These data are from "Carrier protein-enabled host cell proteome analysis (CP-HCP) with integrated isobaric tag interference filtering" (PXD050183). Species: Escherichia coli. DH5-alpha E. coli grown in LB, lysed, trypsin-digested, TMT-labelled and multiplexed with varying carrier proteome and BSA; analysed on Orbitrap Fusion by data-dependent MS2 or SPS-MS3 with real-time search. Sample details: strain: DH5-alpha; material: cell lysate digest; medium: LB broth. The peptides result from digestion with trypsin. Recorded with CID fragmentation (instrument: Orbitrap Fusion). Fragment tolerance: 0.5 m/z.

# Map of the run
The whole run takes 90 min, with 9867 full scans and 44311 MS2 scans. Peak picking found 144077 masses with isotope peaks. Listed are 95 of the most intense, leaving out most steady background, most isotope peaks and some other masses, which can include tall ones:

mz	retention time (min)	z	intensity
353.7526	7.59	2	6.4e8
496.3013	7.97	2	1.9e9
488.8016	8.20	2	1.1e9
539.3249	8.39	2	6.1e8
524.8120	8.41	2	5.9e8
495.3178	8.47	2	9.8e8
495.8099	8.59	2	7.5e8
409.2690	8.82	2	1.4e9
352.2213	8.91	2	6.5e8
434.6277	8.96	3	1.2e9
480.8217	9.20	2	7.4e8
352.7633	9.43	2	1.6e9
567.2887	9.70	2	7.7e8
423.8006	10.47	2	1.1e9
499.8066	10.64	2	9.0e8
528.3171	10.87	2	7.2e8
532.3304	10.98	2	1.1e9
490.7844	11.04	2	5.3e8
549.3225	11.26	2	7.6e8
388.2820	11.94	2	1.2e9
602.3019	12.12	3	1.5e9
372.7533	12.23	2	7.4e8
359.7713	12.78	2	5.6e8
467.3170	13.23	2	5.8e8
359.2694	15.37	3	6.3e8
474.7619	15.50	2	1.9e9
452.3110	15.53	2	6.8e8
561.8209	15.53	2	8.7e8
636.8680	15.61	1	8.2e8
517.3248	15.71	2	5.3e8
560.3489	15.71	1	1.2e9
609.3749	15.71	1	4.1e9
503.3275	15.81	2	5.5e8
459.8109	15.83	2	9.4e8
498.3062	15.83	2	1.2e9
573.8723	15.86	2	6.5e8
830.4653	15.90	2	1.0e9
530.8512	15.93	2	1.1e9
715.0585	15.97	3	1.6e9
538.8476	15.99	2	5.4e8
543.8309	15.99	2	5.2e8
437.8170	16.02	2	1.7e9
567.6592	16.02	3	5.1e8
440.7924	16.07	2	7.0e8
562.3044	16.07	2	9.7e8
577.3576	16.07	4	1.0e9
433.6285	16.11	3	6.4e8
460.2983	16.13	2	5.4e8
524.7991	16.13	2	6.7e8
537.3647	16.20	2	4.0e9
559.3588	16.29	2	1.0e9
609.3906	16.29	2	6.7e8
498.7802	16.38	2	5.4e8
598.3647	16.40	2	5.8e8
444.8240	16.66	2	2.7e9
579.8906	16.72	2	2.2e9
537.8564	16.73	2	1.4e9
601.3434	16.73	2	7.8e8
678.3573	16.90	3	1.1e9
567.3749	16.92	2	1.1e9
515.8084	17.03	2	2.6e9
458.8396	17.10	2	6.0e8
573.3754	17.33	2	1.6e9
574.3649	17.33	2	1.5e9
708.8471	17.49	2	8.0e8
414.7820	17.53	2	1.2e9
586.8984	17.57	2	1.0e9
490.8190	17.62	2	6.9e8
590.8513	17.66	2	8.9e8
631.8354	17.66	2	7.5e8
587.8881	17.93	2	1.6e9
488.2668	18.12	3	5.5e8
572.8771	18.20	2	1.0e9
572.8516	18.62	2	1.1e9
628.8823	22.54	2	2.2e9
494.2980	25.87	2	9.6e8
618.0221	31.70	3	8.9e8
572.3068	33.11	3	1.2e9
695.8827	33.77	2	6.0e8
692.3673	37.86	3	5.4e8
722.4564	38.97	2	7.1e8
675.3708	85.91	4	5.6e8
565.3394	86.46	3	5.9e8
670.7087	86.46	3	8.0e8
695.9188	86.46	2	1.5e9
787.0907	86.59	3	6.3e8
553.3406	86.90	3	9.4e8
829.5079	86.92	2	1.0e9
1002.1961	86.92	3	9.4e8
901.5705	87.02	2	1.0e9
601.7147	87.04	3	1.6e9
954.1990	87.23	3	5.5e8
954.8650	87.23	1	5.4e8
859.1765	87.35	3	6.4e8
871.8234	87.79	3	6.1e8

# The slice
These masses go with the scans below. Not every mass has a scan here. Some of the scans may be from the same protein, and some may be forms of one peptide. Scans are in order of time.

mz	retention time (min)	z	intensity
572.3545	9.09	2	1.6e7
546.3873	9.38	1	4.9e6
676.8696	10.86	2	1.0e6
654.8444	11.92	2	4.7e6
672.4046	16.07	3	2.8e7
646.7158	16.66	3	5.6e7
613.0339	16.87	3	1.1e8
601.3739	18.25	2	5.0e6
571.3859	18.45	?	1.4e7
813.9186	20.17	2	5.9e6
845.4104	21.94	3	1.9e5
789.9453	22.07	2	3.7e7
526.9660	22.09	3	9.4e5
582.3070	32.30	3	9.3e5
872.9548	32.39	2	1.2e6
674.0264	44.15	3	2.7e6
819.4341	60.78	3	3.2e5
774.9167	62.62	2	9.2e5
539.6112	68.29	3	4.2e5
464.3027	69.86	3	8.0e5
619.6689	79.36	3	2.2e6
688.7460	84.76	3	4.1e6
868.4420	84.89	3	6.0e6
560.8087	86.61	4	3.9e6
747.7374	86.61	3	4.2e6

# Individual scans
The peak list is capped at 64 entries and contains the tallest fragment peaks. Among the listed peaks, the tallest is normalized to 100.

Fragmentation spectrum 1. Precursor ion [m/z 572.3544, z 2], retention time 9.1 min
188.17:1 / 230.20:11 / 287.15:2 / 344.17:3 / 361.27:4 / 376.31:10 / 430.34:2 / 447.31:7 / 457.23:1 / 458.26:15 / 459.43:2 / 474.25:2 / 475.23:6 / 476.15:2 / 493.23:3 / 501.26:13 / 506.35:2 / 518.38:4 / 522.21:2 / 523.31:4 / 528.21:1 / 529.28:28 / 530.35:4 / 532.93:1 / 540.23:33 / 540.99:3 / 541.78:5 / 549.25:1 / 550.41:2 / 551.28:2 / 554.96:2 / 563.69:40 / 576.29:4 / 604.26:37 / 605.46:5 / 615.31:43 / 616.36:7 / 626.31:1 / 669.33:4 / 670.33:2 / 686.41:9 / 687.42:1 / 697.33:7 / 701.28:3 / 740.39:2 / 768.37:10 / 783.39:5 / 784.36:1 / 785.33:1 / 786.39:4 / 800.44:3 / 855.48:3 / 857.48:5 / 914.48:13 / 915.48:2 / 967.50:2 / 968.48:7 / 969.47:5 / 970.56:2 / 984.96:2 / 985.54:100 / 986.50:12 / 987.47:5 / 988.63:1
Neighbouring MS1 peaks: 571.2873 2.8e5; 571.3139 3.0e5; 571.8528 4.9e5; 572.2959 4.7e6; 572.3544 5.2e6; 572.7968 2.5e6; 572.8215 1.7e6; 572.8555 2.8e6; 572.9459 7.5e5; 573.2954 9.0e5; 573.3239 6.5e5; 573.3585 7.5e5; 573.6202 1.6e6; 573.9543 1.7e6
Annotation:
* 376.31 = y1 +K(tmt)
* 447.31 = y2 +A
* 518.38 = y3 +A
* 615.31 = y4 +P
* 686.41 = y5 +A
* 800.44 = y6 +N
* 857.48 = y7 +G
* 287.15 = b1 +(tmt)-G
* 344.17 = b2 +G
* 458.26 = b3 +N
* 529.28 = b4 +A
* 626.31 = b5 +P
* 697.33 = b6 +A
* 768.37 = b7 +A
* 783.39 = y6-17
* 501.26 = y3-17 or a4
* 563.69 = p-18^2
* 459.43 = b3+i
* 530.35 = b4+i
* 616.36 = y4+i
* 687.42 = y5+i
* 784.36 = y6-17+i
Interpretation: (tmt)-GGNAPAAK(tmt)
How sure: almost certain
From: Protein HflK (hflK, P0ABC8)

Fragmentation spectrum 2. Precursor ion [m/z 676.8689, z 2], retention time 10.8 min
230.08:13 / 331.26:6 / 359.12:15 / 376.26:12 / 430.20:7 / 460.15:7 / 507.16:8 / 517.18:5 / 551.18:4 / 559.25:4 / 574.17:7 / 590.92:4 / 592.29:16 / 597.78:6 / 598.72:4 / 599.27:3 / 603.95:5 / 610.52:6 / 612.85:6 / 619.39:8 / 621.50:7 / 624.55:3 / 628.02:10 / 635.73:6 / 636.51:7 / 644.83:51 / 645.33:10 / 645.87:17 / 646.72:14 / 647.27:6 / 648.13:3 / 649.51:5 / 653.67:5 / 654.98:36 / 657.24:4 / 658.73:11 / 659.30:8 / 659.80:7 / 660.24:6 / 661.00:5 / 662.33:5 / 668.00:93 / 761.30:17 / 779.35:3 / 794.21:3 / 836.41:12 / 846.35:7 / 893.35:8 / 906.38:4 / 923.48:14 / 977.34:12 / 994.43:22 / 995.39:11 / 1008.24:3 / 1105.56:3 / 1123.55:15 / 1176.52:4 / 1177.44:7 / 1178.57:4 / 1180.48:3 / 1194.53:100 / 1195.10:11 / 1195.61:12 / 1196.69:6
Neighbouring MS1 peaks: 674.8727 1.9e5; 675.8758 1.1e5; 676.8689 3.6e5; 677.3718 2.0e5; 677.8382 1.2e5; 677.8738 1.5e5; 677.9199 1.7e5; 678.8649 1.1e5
Annotation:
* 376.26 = y1 +K(tmt)
* 507.16 = y2 +M
* 779.35 = y5 +TGN
* 836.41 = y6 +G
* 923.48 = y7 +S
* 994.43 = y8 +A
* 359.12 = b1 +(tmt)-E
* 430.20 = b2 +A
* 517.18 = b3 +S
* 574.17 = b4 +G
* 846.35 = b7 +TGN
* 977.34 = b8 +M
* 761.30 = y5-18
* 906.38 = y7-17
* 657.24 = b5-18
* 647.27 = a5
* 668.00 = p-18^2
* 995.39 = y8+i
Interpretation: (tmt)-EASGTGNMK(tmt)
How sure: almost certain
From: Maltodextrin phosphorylase (malP, P00490)

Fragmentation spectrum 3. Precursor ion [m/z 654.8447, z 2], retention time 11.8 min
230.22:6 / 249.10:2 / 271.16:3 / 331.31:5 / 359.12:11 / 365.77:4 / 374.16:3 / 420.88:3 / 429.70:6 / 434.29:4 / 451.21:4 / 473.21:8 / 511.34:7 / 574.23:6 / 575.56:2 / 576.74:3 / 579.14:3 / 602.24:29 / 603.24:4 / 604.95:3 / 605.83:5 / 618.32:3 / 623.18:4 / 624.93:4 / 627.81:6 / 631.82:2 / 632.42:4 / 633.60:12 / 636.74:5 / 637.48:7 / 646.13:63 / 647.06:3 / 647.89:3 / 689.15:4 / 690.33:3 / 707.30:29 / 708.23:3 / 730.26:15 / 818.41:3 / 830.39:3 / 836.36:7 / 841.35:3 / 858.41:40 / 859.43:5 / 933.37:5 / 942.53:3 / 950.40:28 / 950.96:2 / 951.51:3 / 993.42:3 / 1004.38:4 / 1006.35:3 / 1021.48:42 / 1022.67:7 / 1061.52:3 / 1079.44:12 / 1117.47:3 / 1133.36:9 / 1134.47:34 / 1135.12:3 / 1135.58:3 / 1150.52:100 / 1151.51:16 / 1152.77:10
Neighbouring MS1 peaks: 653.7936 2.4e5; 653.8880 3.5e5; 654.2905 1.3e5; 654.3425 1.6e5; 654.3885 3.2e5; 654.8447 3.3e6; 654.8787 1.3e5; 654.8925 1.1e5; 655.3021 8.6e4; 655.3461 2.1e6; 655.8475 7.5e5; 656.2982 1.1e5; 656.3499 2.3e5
Annotation:
* 451.21 = y3 +YIR
* 707.30 = y5 +QQ
* 836.36 = y6 +E
* 950.40 = y7 +N
* 359.12 = b1 +(tmt)-E
* 473.21 = b2 +N
* 602.24 = b3 +E
* 730.26 = b4 +Q
* 858.41 = b5 +Q
* 1021.48 = b6 +Y
* 1134.47 = b7 +I
* 271.16 = y2-17
* 818.41 = y6-18
* 933.37 = y7-17
* 841.35 = b5-17
* 1004.38 = b6-17
* 1117.47 = b7-17
* 574.23 = a3
* 830.39 = a5
* 993.42 = a6
* 646.13 = p-18^2
* 603.24 = b3+i
* 708.23 = y5+i
* 859.43 = b5+i
* 1022.67 = b6+i
Interpretation: (tmt)-ENEQQYIR
How sure: almost certain
From: Protein HflK (hflK, P0ABC8)

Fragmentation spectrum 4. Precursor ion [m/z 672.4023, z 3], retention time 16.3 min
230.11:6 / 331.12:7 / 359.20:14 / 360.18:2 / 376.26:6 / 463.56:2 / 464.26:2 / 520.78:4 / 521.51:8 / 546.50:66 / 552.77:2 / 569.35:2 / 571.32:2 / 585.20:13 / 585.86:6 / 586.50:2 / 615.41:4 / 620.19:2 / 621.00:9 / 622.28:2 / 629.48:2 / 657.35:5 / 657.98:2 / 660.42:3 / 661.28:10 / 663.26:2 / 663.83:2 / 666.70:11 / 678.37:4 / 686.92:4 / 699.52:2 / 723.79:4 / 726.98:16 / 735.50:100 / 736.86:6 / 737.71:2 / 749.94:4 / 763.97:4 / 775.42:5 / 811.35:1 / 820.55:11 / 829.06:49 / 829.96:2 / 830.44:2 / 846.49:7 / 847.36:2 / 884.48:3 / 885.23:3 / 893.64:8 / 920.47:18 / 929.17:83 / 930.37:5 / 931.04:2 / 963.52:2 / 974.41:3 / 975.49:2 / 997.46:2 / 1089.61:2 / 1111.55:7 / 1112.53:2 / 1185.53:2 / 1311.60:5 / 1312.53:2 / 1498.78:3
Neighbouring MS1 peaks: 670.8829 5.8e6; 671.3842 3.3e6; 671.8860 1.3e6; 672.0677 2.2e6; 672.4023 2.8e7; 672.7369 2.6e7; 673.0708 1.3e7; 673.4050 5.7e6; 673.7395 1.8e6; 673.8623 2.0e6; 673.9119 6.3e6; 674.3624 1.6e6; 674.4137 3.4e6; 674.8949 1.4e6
Annotation:
* 376.26 = y1 +K(tmt)
* 546.50 = y3 +GL
* 661.28 = y4 +N(deam)
* 775.42 = y5 +N
* 846.49 = y6 +A
* 975.49 = y7 +E
* 1089.61 = y8 +N
* 723.79 = y9^2 +K(tmt)
* 829.06 = y11^2 +PI
* 359.20 = b1 +(tmt)-E
* 569.35 = b3 +PI
* 585.20 = b6^2 +K(tmt)NE
* 621.00 = b7^2 +A
* 678.37 = b8^2 +N
* 735.50 = b9^2 +N(deam)
* 763.97 = b10^2 +G
* 820.55 = b11^2 +L
* 666.70 = p-18^3
* 360.18 = b1+i
* 847.36 = y6+i
Interpretation: (tmt)-EPIK(tmt)NEANN(deam)GLK(tmt)
How sure: highly likely
Competing matches: (tmt)-EPIK(tmt)NEAN(deam)NGLK(tmt) (less likely)
The doubt is over which residue is modified.
From: Peptidyl-prolyl cis-trans isomerase B (ppiB, P23869)

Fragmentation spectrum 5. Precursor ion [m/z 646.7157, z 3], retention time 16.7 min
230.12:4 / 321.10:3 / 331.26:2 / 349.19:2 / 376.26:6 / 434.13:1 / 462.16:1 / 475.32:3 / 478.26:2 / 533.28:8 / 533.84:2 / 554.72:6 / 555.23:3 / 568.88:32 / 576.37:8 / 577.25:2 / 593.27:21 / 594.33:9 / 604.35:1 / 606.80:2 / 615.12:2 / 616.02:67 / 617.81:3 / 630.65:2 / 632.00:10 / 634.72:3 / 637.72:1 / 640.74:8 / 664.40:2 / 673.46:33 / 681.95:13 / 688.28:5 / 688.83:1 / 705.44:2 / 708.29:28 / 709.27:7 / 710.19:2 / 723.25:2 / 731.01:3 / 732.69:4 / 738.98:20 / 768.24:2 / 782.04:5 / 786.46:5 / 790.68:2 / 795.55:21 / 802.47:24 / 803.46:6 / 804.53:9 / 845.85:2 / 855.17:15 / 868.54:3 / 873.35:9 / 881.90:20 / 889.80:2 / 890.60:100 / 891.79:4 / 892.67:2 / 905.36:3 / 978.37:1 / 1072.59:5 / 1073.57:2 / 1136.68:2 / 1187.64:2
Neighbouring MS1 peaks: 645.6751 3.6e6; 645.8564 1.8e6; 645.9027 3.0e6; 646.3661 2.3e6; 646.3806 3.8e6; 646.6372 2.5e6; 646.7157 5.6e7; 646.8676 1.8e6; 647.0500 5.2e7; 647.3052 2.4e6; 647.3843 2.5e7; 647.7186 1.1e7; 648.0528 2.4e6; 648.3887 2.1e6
Annotation:
* 376.26 = y1 +K(tmt)
* 475.32 = y2 +V
* 576.37 = y3 +T
* 705.44 = y4 +E
* 802.47 = y5 +P
* 873.35 = y6 +A
* 616.02 = y7^2 +K(tmt)
* 673.46 = y8^2 +D
* 731.01 = y9^2 +D
* 804.53 = y10^2 +F
* 478.26 = b2 +(tmt)-TF
* 593.27 = b3 +D
* 708.29 = b4 +D
* 533.28 = b5^2 +K(tmt)
* 568.88 = b6^2 +A
* 617.81 = b7^2 +P
* 681.95 = b8^2 +E
* 782.04 = b10^2 +TV
* 688.28 = y4-17
* 795.55 = y10-18^2
* 640.74 = p-18^3
* 577.25 = y3+i
* 594.33 = b3+i
* 709.27 = b4+i
* 803.46 = y5+i
Interpretation: (tmt)-TFDDK(tmt)APETVK(tmt)
How sure: almost certain
From: Peptidyl-prolyl cis-trans isomerase B (ppiB, P23869)

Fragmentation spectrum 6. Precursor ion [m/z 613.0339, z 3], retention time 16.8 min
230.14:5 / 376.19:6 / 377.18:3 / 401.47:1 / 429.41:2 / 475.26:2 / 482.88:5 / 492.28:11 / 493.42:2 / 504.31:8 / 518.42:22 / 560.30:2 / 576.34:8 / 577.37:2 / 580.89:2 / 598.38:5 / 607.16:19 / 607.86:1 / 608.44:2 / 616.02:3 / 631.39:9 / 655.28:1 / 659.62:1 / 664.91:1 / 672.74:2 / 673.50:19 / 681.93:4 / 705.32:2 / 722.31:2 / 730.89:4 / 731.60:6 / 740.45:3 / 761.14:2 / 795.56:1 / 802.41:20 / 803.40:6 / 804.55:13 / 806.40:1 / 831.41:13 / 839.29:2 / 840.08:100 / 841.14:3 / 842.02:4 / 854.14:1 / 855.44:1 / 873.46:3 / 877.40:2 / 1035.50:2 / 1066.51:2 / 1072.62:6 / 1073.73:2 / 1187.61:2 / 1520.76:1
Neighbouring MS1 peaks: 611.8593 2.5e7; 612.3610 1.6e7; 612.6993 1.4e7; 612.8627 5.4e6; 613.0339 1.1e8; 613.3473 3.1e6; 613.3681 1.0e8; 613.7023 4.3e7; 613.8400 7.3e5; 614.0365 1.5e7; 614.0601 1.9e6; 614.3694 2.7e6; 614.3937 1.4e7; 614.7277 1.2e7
Compared with scan 5, this peptide measures about 101.05 Da lighter. Shared peaks include scan 5's y1, y2, y3, y5, y6, y7^2, y8^2 and y9^2. Shifted by that mass, divided by the ion's charge: that scan's b3 to 492.28 (b2 here), b5^2 to 482.88 (b4^2 here), b6^2 to 518.42 (b5^2 here), b8^2 to 631.39 (b7^2 here), b10^2 to 731.60 (b9^2 here).
Annotation:
* 376.19 = y1 +K(tmt)
* 475.26 = y2 +V
* 576.34 = y3 +T
* 802.41 = y5 +PE
* 873.46 = y6 +A
* 616.02 = y7^2 +K(tmt)
* 673.50 = y8^2 +D
* 730.89 = y9^2 +D
* 492.28 = b2 +(tmt)-FD
* 482.88 = b4^2 +DK(tmt)
* 1035.50 = b5 +A
* 518.42 = b5^2
* 631.39 = b7^2 +PE
* 681.93 = b8^2 +T
* 731.60 = b9^2 +V
* 493.42 = b2+i
* 577.37 = y3+i
* 803.40 = y5+i
Interpretation: (tmt)-FDDK(tmt)APETVK(tmt)
How sure: almost certain
From: Peptidyl-prolyl cis-trans isomerase B (ppiB, P23869)

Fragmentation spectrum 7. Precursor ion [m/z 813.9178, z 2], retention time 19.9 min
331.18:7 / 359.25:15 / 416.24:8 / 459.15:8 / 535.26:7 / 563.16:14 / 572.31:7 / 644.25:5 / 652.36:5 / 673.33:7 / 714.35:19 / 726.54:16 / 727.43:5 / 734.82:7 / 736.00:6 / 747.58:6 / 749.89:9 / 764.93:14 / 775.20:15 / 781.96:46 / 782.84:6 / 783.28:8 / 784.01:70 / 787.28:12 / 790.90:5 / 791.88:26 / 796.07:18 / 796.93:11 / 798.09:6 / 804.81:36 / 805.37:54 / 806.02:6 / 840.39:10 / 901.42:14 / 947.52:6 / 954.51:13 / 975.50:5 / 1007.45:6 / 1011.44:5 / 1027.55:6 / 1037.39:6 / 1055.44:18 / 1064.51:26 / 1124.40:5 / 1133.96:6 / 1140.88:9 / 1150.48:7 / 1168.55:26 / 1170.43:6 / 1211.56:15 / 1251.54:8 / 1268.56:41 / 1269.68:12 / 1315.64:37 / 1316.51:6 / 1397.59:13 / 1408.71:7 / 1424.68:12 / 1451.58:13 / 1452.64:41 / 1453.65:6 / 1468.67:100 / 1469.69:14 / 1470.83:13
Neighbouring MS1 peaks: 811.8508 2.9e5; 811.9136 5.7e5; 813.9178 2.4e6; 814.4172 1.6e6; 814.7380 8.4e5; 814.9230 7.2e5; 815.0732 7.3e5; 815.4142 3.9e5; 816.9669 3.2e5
Annotation:
* 459.15 = y3 +FHR
* 572.31 = y4 +I
* 673.33 = y5 +T
* 787.28 = y6 +N
* 901.42 = y7 +N
* 1064.51 = y8 +Y
* 1211.56 = y9 +F
* 1268.56 = y10 +G
* 359.25 = b1 +(tmt)-E
* 416.24 = b2 +G
* 563.16 = b3 +F
* 840.39 = b5 +YN
* 954.51 = b6 +N
* 1055.44 = b7 +T
* 1168.55 = b8 +I
* 1315.64 = b9 +F
* 1452.64 = b10 +H
* 1251.54 = y10-17
* 1037.39 = b7-18
* 1150.48 = b8-18
* 331.18 = a1
* 535.26 = a3
* 1027.55 = a7
* 1424.68 = a10
* 805.37 = p-18^2
* 1269.68 = y10+i
* 1316.51 = b9+i
* 1453.65 = b10+i
Interpretation: (tmt)-EGFYNNTIFHR
How sure: almost certain
From: Peptidyl-prolyl cis-trans isomerase B (ppiB, P23869)

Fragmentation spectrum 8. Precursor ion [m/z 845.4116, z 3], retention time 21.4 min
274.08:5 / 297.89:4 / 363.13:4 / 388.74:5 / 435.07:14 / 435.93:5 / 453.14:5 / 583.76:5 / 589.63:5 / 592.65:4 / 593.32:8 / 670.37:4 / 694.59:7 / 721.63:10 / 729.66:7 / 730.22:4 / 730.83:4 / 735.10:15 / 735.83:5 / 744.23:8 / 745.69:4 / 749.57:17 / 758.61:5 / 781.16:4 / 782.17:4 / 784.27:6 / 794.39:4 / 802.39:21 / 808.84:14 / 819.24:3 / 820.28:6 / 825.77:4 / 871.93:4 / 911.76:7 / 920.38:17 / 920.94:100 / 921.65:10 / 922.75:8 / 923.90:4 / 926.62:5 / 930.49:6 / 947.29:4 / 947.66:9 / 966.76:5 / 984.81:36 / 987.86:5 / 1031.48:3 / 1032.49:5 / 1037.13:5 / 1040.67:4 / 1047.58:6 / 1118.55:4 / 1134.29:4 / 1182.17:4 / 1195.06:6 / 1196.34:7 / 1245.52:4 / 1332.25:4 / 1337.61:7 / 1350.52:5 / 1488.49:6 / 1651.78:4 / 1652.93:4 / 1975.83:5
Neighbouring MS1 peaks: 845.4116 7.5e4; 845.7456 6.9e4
Annotation: no assignments
Interpretation: not identified

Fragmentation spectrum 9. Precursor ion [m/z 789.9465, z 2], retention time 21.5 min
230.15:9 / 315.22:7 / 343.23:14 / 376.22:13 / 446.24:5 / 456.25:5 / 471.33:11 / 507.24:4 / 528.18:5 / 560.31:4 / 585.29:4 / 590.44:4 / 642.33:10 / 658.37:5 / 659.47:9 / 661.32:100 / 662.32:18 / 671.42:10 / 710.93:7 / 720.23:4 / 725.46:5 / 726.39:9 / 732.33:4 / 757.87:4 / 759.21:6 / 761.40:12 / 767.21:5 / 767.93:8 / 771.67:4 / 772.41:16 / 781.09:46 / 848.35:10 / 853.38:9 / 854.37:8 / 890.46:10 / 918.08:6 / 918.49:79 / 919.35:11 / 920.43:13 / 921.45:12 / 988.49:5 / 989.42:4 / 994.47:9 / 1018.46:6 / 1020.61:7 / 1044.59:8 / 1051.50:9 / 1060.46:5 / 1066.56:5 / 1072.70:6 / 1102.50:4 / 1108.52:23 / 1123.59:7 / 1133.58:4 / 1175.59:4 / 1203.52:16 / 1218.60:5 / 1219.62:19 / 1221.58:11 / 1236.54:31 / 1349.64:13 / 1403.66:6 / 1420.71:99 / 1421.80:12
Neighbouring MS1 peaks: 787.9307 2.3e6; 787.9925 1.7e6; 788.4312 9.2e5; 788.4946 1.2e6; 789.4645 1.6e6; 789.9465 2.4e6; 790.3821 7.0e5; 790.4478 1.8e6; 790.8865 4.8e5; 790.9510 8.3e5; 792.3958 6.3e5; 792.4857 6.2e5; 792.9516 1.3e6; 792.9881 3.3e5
Annotation:
* 376.22 = y1 +K(tmt)
* 507.24 = y2 +M
* 661.32 = y4 +PG
* 994.47 = y7 +GFE
* 1051.50 = y8 +G
* 1108.52 = y9 +G
* 1236.54 = y10 +Q
* 343.23 = b1 +(tmt)-I
* 471.33 = b2 +Q
* 528.18 = b3 +G
* 585.29 = b4 +G
* 642.33 = b5 +G
* 918.49 = b7 +FE
* 1203.52 = b10 +PGM
* 920.43 = y6-17
* 1218.60 = y10-18
* 1219.62 = y10-17
* 315.22 = a1
* 761.40 = a6
* 890.46 = a7
* 1175.59 = a10
* 772.41 = b6-17 or y5-18
* 781.09 = p-18^2
* 662.32 = y4+i
* 919.35 = b7+i
Interpretation: (tmt)-IQGGGFEPGMK(tmt)
How sure: almost certain
From: Peptidyl-prolyl cis-trans isomerase B (ppiB, P23869)

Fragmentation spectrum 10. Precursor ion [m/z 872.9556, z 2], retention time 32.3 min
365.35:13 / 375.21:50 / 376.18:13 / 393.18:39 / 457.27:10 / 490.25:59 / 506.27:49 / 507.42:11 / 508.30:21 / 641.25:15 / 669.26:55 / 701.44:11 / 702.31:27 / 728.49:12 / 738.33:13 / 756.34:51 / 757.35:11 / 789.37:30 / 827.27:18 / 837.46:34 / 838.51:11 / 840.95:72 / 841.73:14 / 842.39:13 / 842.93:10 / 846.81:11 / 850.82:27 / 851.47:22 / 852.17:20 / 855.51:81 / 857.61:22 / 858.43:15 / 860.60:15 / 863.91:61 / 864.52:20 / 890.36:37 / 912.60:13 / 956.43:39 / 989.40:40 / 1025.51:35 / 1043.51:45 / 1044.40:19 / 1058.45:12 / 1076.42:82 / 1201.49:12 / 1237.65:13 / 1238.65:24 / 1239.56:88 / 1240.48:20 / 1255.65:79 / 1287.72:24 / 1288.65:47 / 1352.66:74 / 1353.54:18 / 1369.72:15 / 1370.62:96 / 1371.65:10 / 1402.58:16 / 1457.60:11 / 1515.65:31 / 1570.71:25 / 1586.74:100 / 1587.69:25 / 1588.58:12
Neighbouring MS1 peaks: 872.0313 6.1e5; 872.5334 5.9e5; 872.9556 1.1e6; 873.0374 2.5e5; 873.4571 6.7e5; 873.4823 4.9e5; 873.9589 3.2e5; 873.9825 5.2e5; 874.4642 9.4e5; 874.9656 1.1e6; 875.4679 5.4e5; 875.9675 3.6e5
Annotation:
* 375.21 = y3 +SLR
* 490.25 = y4 +D
* 702.31 = y6 +PD
* 789.37 = y7 +S
* 890.36 = y8 +T
* 989.40 = y9 +V
* 1076.42 = y10 +S
* 1239.56 = y11 +Y
* 1352.66 = y12 +L
* 393.18 = b1 +(tmt)-Y
* 506.27 = b2 +L
* 669.26 = b3 +Y
* 756.34 = b4 +S
* 855.51 = b5 +V
* 956.43 = b6 +T
* 1043.51 = b7 +S
* 1255.65 = b9 +PD
* 1370.62 = b10 +D
* 1457.60 = b11 +S
* 1570.71 = b12 +L
* 1058.45 = y10-18
* 738.33 = b4-18
* 837.46 = b5-18
* 1025.51 = b7-18
* 1237.65 = b9-18
* 641.25 = a3
* 863.91 = p-18^2
* 376.18 = y3+i
* 507.42 = b2+i
* 757.35 = b4+i
* 838.51 = b5-18+i
* 1044.40 = b7+i
* 1240.48 = y11+i
* 1353.54 = y12+i
* 1371.65 = b10+i
Interpretation: (tmt)-YLYSVTSPDDSLR
How sure: almost certain
From: Protein HflK (hflK, P0ABC8)

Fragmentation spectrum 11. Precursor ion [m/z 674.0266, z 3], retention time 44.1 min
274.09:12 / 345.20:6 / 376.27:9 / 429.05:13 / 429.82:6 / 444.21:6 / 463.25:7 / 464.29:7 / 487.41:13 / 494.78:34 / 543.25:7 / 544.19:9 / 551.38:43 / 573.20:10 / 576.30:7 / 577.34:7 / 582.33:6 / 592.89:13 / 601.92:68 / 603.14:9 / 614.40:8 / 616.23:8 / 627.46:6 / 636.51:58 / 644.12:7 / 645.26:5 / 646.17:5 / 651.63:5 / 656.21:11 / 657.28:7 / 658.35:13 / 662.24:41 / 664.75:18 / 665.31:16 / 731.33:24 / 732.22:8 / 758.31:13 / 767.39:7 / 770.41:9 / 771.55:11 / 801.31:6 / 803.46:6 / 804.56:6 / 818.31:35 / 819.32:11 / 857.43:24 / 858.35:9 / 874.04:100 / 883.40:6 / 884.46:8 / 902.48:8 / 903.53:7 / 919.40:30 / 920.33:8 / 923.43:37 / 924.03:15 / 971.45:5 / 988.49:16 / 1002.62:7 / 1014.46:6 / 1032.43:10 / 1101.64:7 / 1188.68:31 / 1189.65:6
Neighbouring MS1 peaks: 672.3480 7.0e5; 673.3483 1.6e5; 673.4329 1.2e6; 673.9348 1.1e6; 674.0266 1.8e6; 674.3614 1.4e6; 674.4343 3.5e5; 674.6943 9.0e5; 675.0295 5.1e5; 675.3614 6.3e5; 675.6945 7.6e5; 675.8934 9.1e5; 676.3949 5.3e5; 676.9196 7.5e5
Annotation:
* 274.09 = y2 +VR
* 616.23 = y5 +ENV
* 731.33 = y6 +D
* 818.31 = y7 +S
* 919.40 = y8 +T
* 1032.43 = y9 +L
* 582.33 = y10^2 +M
* 543.25 = b3 +(tmt)-ELA
* 614.40 = b4 +A
* 857.43 = b7 +SGV
* 988.49 = b8 +M
* 494.78 = b8^2
* 1101.64 = b9 +L
* 551.38 = b9^2
* 601.92 = b10^2 +T
* 767.39 = b13^2 +SDE
* 874.04 = b15^2 +NV
* 923.43 = b16^2 +V
* 801.31 = y7-17
* 1014.46 = y9-18
* 573.20 = y10-18^2
* 592.89 = b10-18^2
* 636.51 = b11-18^2
* 444.21 = a2
* 758.31 = b6 or b13-18^2
* 732.22 = y6+i
* 819.32 = y7+i
* 858.35 = b7+i
* 920.33 = y8+i
Interpretation: (tmt)-ELAASGVMLTSDENVVR
How sure: almost certain
From: Protein HflK (hflK, P0ABC8)

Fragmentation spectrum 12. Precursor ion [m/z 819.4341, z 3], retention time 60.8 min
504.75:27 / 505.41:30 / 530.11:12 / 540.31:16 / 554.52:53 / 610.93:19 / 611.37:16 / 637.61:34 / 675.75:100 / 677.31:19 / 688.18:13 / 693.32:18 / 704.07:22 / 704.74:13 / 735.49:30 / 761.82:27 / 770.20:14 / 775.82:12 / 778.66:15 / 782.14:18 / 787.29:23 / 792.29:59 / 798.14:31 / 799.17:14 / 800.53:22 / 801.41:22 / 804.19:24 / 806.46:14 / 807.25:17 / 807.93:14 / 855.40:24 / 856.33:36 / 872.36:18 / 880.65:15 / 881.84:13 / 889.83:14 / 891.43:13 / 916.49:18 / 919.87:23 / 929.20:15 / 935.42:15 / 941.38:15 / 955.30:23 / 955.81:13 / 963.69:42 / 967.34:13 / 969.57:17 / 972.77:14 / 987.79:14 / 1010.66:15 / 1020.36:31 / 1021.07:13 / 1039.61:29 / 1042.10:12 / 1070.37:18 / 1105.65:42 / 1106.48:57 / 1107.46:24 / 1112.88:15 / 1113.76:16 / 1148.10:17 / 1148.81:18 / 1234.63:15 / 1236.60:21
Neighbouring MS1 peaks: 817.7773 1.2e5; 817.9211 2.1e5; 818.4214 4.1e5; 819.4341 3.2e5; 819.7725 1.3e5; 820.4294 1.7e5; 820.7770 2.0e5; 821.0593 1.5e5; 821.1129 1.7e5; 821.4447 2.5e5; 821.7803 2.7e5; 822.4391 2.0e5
Annotation: no assignments
Interpretation: unidentified

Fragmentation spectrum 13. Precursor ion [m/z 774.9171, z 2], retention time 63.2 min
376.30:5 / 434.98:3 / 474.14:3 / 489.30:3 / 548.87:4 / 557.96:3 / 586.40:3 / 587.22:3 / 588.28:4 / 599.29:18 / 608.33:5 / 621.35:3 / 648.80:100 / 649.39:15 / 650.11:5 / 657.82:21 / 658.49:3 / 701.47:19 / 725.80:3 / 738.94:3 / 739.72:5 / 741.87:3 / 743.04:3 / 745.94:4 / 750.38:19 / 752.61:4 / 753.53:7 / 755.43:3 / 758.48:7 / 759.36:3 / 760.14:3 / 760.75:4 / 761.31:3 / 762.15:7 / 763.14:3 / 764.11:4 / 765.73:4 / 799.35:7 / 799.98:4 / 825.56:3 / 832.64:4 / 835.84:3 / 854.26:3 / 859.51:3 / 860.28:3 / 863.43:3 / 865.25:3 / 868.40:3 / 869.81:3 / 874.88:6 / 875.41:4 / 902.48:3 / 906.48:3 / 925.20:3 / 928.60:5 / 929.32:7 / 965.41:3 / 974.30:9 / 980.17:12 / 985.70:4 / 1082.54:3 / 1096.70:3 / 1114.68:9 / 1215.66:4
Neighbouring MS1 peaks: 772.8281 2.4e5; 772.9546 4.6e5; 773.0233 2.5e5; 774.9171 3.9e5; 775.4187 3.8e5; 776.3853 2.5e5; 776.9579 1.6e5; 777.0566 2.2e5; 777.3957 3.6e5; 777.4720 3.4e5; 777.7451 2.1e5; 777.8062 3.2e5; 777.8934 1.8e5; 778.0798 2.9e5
Annotation:
* 621.35 = y6
* 750.38 = y7 +E
* 863.43 = y8 +I
* 474.14 = b2 +(tmt)-ED
* 928.60 = b6
* 1114.68 = b8 +SV
* 1215.66 = b9 +T
* 1096.70 = b8-18
* 658.49 = a4
Interpretation: (tmt)-EDVIIESVTVSE
How sure: highly likely
From: Peptidyl-prolyl cis-trans isomerase B (ppiB, P23869)

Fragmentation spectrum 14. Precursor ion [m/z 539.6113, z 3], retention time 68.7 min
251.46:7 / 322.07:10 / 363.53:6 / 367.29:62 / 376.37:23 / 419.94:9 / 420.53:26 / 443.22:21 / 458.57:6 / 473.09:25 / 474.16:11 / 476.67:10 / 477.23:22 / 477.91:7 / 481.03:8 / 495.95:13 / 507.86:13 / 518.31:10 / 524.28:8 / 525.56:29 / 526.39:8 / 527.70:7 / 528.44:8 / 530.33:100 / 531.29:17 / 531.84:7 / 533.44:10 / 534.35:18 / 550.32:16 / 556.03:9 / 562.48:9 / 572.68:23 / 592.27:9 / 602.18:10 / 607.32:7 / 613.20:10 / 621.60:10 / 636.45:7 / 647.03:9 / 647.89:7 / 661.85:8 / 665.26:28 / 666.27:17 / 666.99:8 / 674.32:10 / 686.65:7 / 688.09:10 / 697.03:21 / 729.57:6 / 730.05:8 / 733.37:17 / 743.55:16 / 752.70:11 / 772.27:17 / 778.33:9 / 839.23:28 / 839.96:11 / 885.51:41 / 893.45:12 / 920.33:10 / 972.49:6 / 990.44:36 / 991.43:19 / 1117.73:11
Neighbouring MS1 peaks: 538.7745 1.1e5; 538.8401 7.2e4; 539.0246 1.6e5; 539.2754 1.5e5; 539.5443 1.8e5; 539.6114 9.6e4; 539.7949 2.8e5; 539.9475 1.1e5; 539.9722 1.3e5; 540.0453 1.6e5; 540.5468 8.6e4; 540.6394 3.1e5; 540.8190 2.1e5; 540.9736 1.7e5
Annotation:
* 322.07 = y2 +FR
* 550.32 = y4 +DI
* 665.26 = y5 +D
* 778.33 = y6 +L
* 893.45 = y7 +D
* 990.44 = y8 +P
* 495.95 = y8^2
* 572.68 = y10^2 +GP
* 473.09 = b2 +(tmt)-DQ
* 530.33 = b3 +G
* 839.23 = b6 +PPD
* 420.53 = b6^2
* 476.67 = b7^2 +L
* 534.35 = b8^2 +D
* 972.49 = y8-18
* 531.29 = b3+i
* 991.43 = y8+i
Interpretation: (tmt)-DQGPPDLDDIFR
How sure: almost certain
From: Protein HflK (hflK, P0ABC8)

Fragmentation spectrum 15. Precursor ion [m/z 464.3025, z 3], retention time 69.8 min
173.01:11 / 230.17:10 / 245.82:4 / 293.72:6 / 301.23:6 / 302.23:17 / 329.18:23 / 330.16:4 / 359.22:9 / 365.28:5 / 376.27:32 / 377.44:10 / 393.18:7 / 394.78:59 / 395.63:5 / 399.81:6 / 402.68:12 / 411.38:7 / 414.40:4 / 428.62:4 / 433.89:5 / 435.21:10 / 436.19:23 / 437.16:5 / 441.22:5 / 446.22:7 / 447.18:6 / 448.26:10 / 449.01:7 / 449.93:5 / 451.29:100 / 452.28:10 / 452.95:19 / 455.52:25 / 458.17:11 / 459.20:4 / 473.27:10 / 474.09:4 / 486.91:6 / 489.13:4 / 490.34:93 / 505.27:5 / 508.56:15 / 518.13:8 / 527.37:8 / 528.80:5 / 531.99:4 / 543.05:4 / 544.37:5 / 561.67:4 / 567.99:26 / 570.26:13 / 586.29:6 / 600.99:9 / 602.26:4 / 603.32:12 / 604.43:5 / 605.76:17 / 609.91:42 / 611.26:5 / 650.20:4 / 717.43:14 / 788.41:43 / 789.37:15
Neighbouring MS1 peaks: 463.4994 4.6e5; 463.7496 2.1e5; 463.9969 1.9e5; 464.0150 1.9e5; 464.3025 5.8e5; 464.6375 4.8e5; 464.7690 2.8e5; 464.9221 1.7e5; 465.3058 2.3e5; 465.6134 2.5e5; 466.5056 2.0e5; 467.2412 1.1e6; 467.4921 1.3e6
Annotation:
* 376.27 = y1 +K(tmt)
* 490.34 = y2 +N
* 603.32 = y3 +I
* 302.23 = y3^2
* 411.38 = y5^2 +FA
* 570.26 = b3 +(tmt)-NII
* 717.43 = b4 +F
* 788.41 = b5 +A
* 394.78 = b5^2
* 451.29 = b6^2 +I
* 508.56 = b7^2 +N
* 473.27 = y2-17
* 586.29 = y3-17
* 359.22 = b4^2 or y1-17
* 377.44 = y1+i
* 474.09 = y2-17+i
* 604.43 = y3+i
* 789.37 = b5+i
Interpretation: (tmt)-NIIFAINK(tmt)
How sure: almost certain
From: Maltodextrin phosphorylase (malP, P00490)

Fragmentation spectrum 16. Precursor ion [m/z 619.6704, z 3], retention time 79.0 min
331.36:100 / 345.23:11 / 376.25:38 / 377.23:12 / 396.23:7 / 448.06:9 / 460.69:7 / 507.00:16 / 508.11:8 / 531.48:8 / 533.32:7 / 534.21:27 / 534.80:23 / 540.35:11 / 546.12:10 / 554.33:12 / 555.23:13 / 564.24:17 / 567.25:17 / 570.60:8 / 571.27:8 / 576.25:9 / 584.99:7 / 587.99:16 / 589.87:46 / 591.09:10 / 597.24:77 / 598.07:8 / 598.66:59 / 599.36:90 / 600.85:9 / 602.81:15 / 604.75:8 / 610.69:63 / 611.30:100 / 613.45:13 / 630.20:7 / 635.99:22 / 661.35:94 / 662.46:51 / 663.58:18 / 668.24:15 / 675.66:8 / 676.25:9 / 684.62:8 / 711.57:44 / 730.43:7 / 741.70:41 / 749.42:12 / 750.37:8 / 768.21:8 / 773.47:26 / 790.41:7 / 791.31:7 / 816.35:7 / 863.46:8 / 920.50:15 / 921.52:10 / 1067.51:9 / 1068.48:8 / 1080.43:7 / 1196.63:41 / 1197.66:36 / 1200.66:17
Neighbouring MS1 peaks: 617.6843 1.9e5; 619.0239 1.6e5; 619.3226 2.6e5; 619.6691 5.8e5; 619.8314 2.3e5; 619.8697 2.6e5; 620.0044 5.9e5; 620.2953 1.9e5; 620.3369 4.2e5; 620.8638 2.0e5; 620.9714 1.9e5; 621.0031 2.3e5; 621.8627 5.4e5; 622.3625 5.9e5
Against scan 9, the neutral mass is about 278.11 Da heavier. Shared peaks include scan 9's y1 and y4. Moved by the same mass: scan 9's b2 to 749.42 (b4 here), b4 to 863.46 (b6 here), b5 to 920.50 (b7 here), b7 to 1196.63 (b9 here).
Annotation:
* 376.25 = y1 +K(tmt)
* 564.24 = y3 +GM
* 661.35 = y4 +P
* 331.36 = y4^2
* 790.41 = y5 +E
* 555.23 = y9^2
* 749.42 = b4
* 863.46 = b6 +GG
* 920.50 = b7 +G
* 1067.51 = b8 +F
* 534.21 = b8^2
* 1196.63 = b9 +E
* 598.66 = b9^2
* 676.25 = b11^2 +PG
* 741.70 = b12^2 +M
* 773.47 = y5-17
* 589.87 = b9-18^2
* 662.46 = y4+i
* 921.52 = b7+i
* 1197.66 = b9+i
Interpretation: (tmt)-FMIQGGGFEPGMK(tmt)
How sure: almost certain
From: Peptidyl-prolyl cis-trans isomerase B (ppiB, P23869)

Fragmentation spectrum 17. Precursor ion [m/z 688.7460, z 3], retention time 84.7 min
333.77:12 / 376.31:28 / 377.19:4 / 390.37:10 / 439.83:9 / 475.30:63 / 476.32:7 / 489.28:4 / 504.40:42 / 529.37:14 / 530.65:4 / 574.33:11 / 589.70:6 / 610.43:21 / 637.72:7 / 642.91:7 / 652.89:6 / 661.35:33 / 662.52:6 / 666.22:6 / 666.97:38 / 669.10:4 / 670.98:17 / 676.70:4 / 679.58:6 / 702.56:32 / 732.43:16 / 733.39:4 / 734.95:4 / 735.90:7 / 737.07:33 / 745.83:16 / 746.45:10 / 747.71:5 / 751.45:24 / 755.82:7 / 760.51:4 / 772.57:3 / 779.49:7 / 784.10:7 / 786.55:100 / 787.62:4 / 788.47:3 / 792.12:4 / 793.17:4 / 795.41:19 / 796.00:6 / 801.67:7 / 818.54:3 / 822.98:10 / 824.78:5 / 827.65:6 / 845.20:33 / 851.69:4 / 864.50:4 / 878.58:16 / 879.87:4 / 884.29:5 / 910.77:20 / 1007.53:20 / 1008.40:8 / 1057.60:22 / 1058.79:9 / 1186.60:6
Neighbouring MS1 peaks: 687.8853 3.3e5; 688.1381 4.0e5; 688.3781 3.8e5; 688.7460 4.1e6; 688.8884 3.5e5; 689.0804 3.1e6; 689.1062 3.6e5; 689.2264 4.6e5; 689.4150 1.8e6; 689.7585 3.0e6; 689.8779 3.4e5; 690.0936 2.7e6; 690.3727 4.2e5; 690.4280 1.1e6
Annotation:
* 376.31 = y1 +K(tmt)
* 475.30 = y2 +V
* 574.33 = y3 +V
* 661.35 = y4 +S
* 732.43 = y5 +A
* 1057.60 = y8 +PDL
* 1186.60 = y9 +E
* 333.77 = b4^2
* 779.49 = b5 +I
* 390.37 = b5^2
* 878.58 = b6 +V
* 439.83 = b6^2
* 1007.53 = b7 +E
* 504.40 = b7^2
* 610.43 = b9^2 +PD
* 666.97 = b10^2 +L
* 702.56 = b11^2 +A
* 745.83 = b12^2 +S
* 795.41 = b13^2 +V
* 845.20 = b14^2 +V
* 737.07 = b12-18^2
* 786.55 = b13-18^2
* 751.45 = a5
* 529.37 = b3 or y8^2
* 377.19 = y1+i
* 476.32 = y2+i
* 662.52 = y4+i
* 733.39 = y5+i
* 1008.40 = b7+i
* 1058.79 = y8+i
Interpretation: (tmt)-GEIHIVEPDLASVVK(tmt)
How sure: almost certain
From: UDP-N-acetyl-D-mannosamine dehydrogenase (wecC, P67066)

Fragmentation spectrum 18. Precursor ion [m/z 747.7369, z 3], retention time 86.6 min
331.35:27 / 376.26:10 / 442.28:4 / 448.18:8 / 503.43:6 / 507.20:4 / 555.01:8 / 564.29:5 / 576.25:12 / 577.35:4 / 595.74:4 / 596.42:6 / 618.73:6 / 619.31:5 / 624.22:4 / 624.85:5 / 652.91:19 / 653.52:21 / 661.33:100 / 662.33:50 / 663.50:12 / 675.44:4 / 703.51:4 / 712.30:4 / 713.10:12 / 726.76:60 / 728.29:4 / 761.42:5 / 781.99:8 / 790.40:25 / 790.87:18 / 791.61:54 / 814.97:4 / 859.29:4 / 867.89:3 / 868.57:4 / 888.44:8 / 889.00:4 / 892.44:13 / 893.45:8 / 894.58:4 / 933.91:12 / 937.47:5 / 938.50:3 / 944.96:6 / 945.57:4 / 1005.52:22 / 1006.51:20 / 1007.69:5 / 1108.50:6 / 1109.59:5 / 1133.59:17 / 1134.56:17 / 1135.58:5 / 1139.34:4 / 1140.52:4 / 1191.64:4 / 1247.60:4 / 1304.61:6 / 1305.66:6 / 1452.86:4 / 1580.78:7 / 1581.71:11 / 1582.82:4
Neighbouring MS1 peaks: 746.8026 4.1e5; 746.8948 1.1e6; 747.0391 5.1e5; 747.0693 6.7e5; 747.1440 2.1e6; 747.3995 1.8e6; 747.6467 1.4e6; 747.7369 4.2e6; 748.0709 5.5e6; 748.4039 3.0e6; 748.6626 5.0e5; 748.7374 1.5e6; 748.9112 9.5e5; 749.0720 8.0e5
Compared with scan 16, this peptide measures about 384.20 Da heavier. Recurring here: scan 16's y1, y3, y4, y4^2, y5 and y9^2. Moved by the same mass, divided by the ion's charge: that scan's b4 to 1133.59 (b8 here), b6 to 1247.60 (b10 here), b7 to 1304.61 (b11 here), b8^2 to 726.76 (b12^2 here), b9 to 1580.78 (b13 here).
Annotation:
* 376.26 = y1 +K(tmt)
* 507.20 = y2 +M
* 564.29 = y3 +G
* 661.33 = y4 +P
* 331.35 = y4^2
* 790.40 = y5 +E
* 937.47 = y6 +F
* 1108.50 = y9 +GGG
* 555.01 = y9^2
* 618.73 = y10^2 +Q
* 675.44 = y11^2 +I
* 442.28 = b2 +(tmt)-VI
* 761.42 = b5 +N(deam)GF
* 892.44 = b6 +M
* 1005.52 = b7 +I
* 1133.59 = b8 +Q
* 595.74 = b9^2 +G
* 1247.60 = b10 +G
* 624.22 = b10^2
* 1304.61 = b11 +G
* 652.91 = b11^2
* 726.76 = b12^2 +F
* 1580.78 = b13 +E
* 790.87 = b13^2
* 867.89 = b15^2 +PG
* 933.91 = b16^2 +M
* 781.99 = b13-18^2
* 662.33 = y4+i
* 893.45 = b6+i
* 938.50 = y6+i
* 1109.59 = y9+i
* 1305.66 = b11+i
Interpretation: (tmt)-VIN(deam)GFMIQGGGFEPGMK(tmt)
How sure: highly likely
From: Peptidyl-prolyl cis-trans isomerase B (ppiB, P23869)

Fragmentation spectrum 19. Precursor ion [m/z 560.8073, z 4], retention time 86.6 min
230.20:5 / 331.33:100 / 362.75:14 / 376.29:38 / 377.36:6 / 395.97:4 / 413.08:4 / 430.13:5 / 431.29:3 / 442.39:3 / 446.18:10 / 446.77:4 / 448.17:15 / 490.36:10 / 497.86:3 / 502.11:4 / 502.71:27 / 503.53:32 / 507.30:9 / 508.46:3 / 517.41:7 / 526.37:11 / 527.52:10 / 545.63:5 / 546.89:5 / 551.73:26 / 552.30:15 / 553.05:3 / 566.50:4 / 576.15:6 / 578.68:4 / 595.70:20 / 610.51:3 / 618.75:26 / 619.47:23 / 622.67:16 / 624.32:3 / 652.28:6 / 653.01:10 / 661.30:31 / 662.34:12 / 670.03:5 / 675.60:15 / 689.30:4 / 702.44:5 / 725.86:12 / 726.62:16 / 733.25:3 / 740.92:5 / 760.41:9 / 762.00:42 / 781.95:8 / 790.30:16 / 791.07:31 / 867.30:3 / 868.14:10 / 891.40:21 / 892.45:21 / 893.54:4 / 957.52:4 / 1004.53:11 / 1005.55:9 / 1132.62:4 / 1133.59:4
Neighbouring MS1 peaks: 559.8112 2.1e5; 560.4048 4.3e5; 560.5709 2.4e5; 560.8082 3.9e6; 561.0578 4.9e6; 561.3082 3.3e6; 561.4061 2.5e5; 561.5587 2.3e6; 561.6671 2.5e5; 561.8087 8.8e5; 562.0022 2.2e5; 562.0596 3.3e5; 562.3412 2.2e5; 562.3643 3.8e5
Against scan 18, the neutral mass is about 0.99 Da lighter. The peaks in common include scan 18's b2, b9^2, y1, y2, y4, y4^2, y10^2 and y11^2.
Annotation:
* 376.29 = y1 +K(tmt)
* 507.30 = y2 +M
* 661.30 = y4 +PG
* 331.33 = y4^2
* 497.86 = y7^2 +GFE
* 526.37 = y8^2 +G
* 618.75 = y10^2 +QG
* 675.60 = y11^2 +I
* 740.92 = y12^2 +M
* 442.39 = b2 +(tmt)-VI
* 760.41 = b5 +NGF
* 891.40 = b6 +M
* 446.18 = b6^2
* 1004.53 = b7 +I
* 502.71 = b7^2
* 1132.62 = b8 +Q
* 595.70 = b9^2 +G
* 652.28 = b11^2 +GG
* 725.86 = b12^2 +F
* 867.30 = b15^2 +EPG
* 790.30 = y5 or b13^2
* 377.36 = y1+i
* 508.46 = y2+i
* 662.34 = y4+i
* 1005.55 = b7+i
Interpretation: (tmt)-VINGFMIQGGGFEPGMK(tmt)
How sure: almost certain
From: Peptidyl-prolyl cis-trans isomerase B (ppiB, P23869)

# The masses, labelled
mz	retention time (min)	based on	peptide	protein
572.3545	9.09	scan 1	(tmt)-GGNAPAAK(tmt)	hflK
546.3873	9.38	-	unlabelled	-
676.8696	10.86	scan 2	(tmt)-EASGTGNMK(tmt)	malP
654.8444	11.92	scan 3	(tmt)-ENEQQYIR	hflK
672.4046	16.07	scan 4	(tmt)-EPIK(tmt)NEANN(deam)GLK(tmt) (site uncertain)	ppiB
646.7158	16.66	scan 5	(tmt)-TFDDK(tmt)APETVK(tmt)	ppiB
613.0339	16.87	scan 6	(tmt)-FDDK(tmt)APETVK(tmt)	ppiB
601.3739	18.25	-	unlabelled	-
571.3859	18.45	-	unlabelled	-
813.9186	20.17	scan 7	(tmt)-EGFYNNTIFHR	ppiB
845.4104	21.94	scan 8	unlabelled	-
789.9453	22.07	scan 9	(tmt)-IQGGGFEPGMK(tmt)	ppiB
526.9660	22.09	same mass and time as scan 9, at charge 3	(tmt)-IQGGGFEPGMK(tmt)	ppiB
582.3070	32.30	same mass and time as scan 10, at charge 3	(tmt)-YLYSVTSPDDSLR	hflK
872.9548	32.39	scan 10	(tmt)-YLYSVTSPDDSLR	hflK
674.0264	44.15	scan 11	(tmt)-ELAASGVMLTSDENVVR	hflK
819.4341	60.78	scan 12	unlabelled	-
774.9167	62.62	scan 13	(tmt)-EDVIIESVTVSE	ppiB
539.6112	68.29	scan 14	(tmt)-DQGPPDLDDIFR	hflK
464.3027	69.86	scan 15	(tmt)-NIIFAINK(tmt)	malP
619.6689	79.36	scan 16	(tmt)-FMIQGGGFEPGMK(tmt)	ppiB
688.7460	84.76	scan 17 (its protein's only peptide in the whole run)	(tmt)-GEIHIVEPDLASVVK(tmt)	wecC (rests on one peptide)
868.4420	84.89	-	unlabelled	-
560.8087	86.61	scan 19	(tmt)-VINGFMIQGGGFEPGMK(tmt)	ppiB
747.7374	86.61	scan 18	(tmt)-VIN(deam)GFMIQGGGFEPGMK(tmt)	ppiB

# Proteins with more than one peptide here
- Scans 1, 3, 10, 11 and 14: 5 peptides of Protein HflK (hflK, P0ABC8). These scans cover residues 35-46, 142-158, 173-185, 259-266 and 361-368 of its 419 residues.
- Scans 2 and 15: 2 peptides of Maltodextrin phosphorylase (malP, P00490). These scans cover residues 584-591 and 638-646 of its 797 residues.
- Scans 4, 5, 6, 7, 9, 13, 16, 18 and 19: 8 peptides of Peptidyl-prolyl cis-trans isomerase B (ppiB, P23869). These scans cover residues 15-25, 33-60, 66-77 and 153-164 of its 164 residues.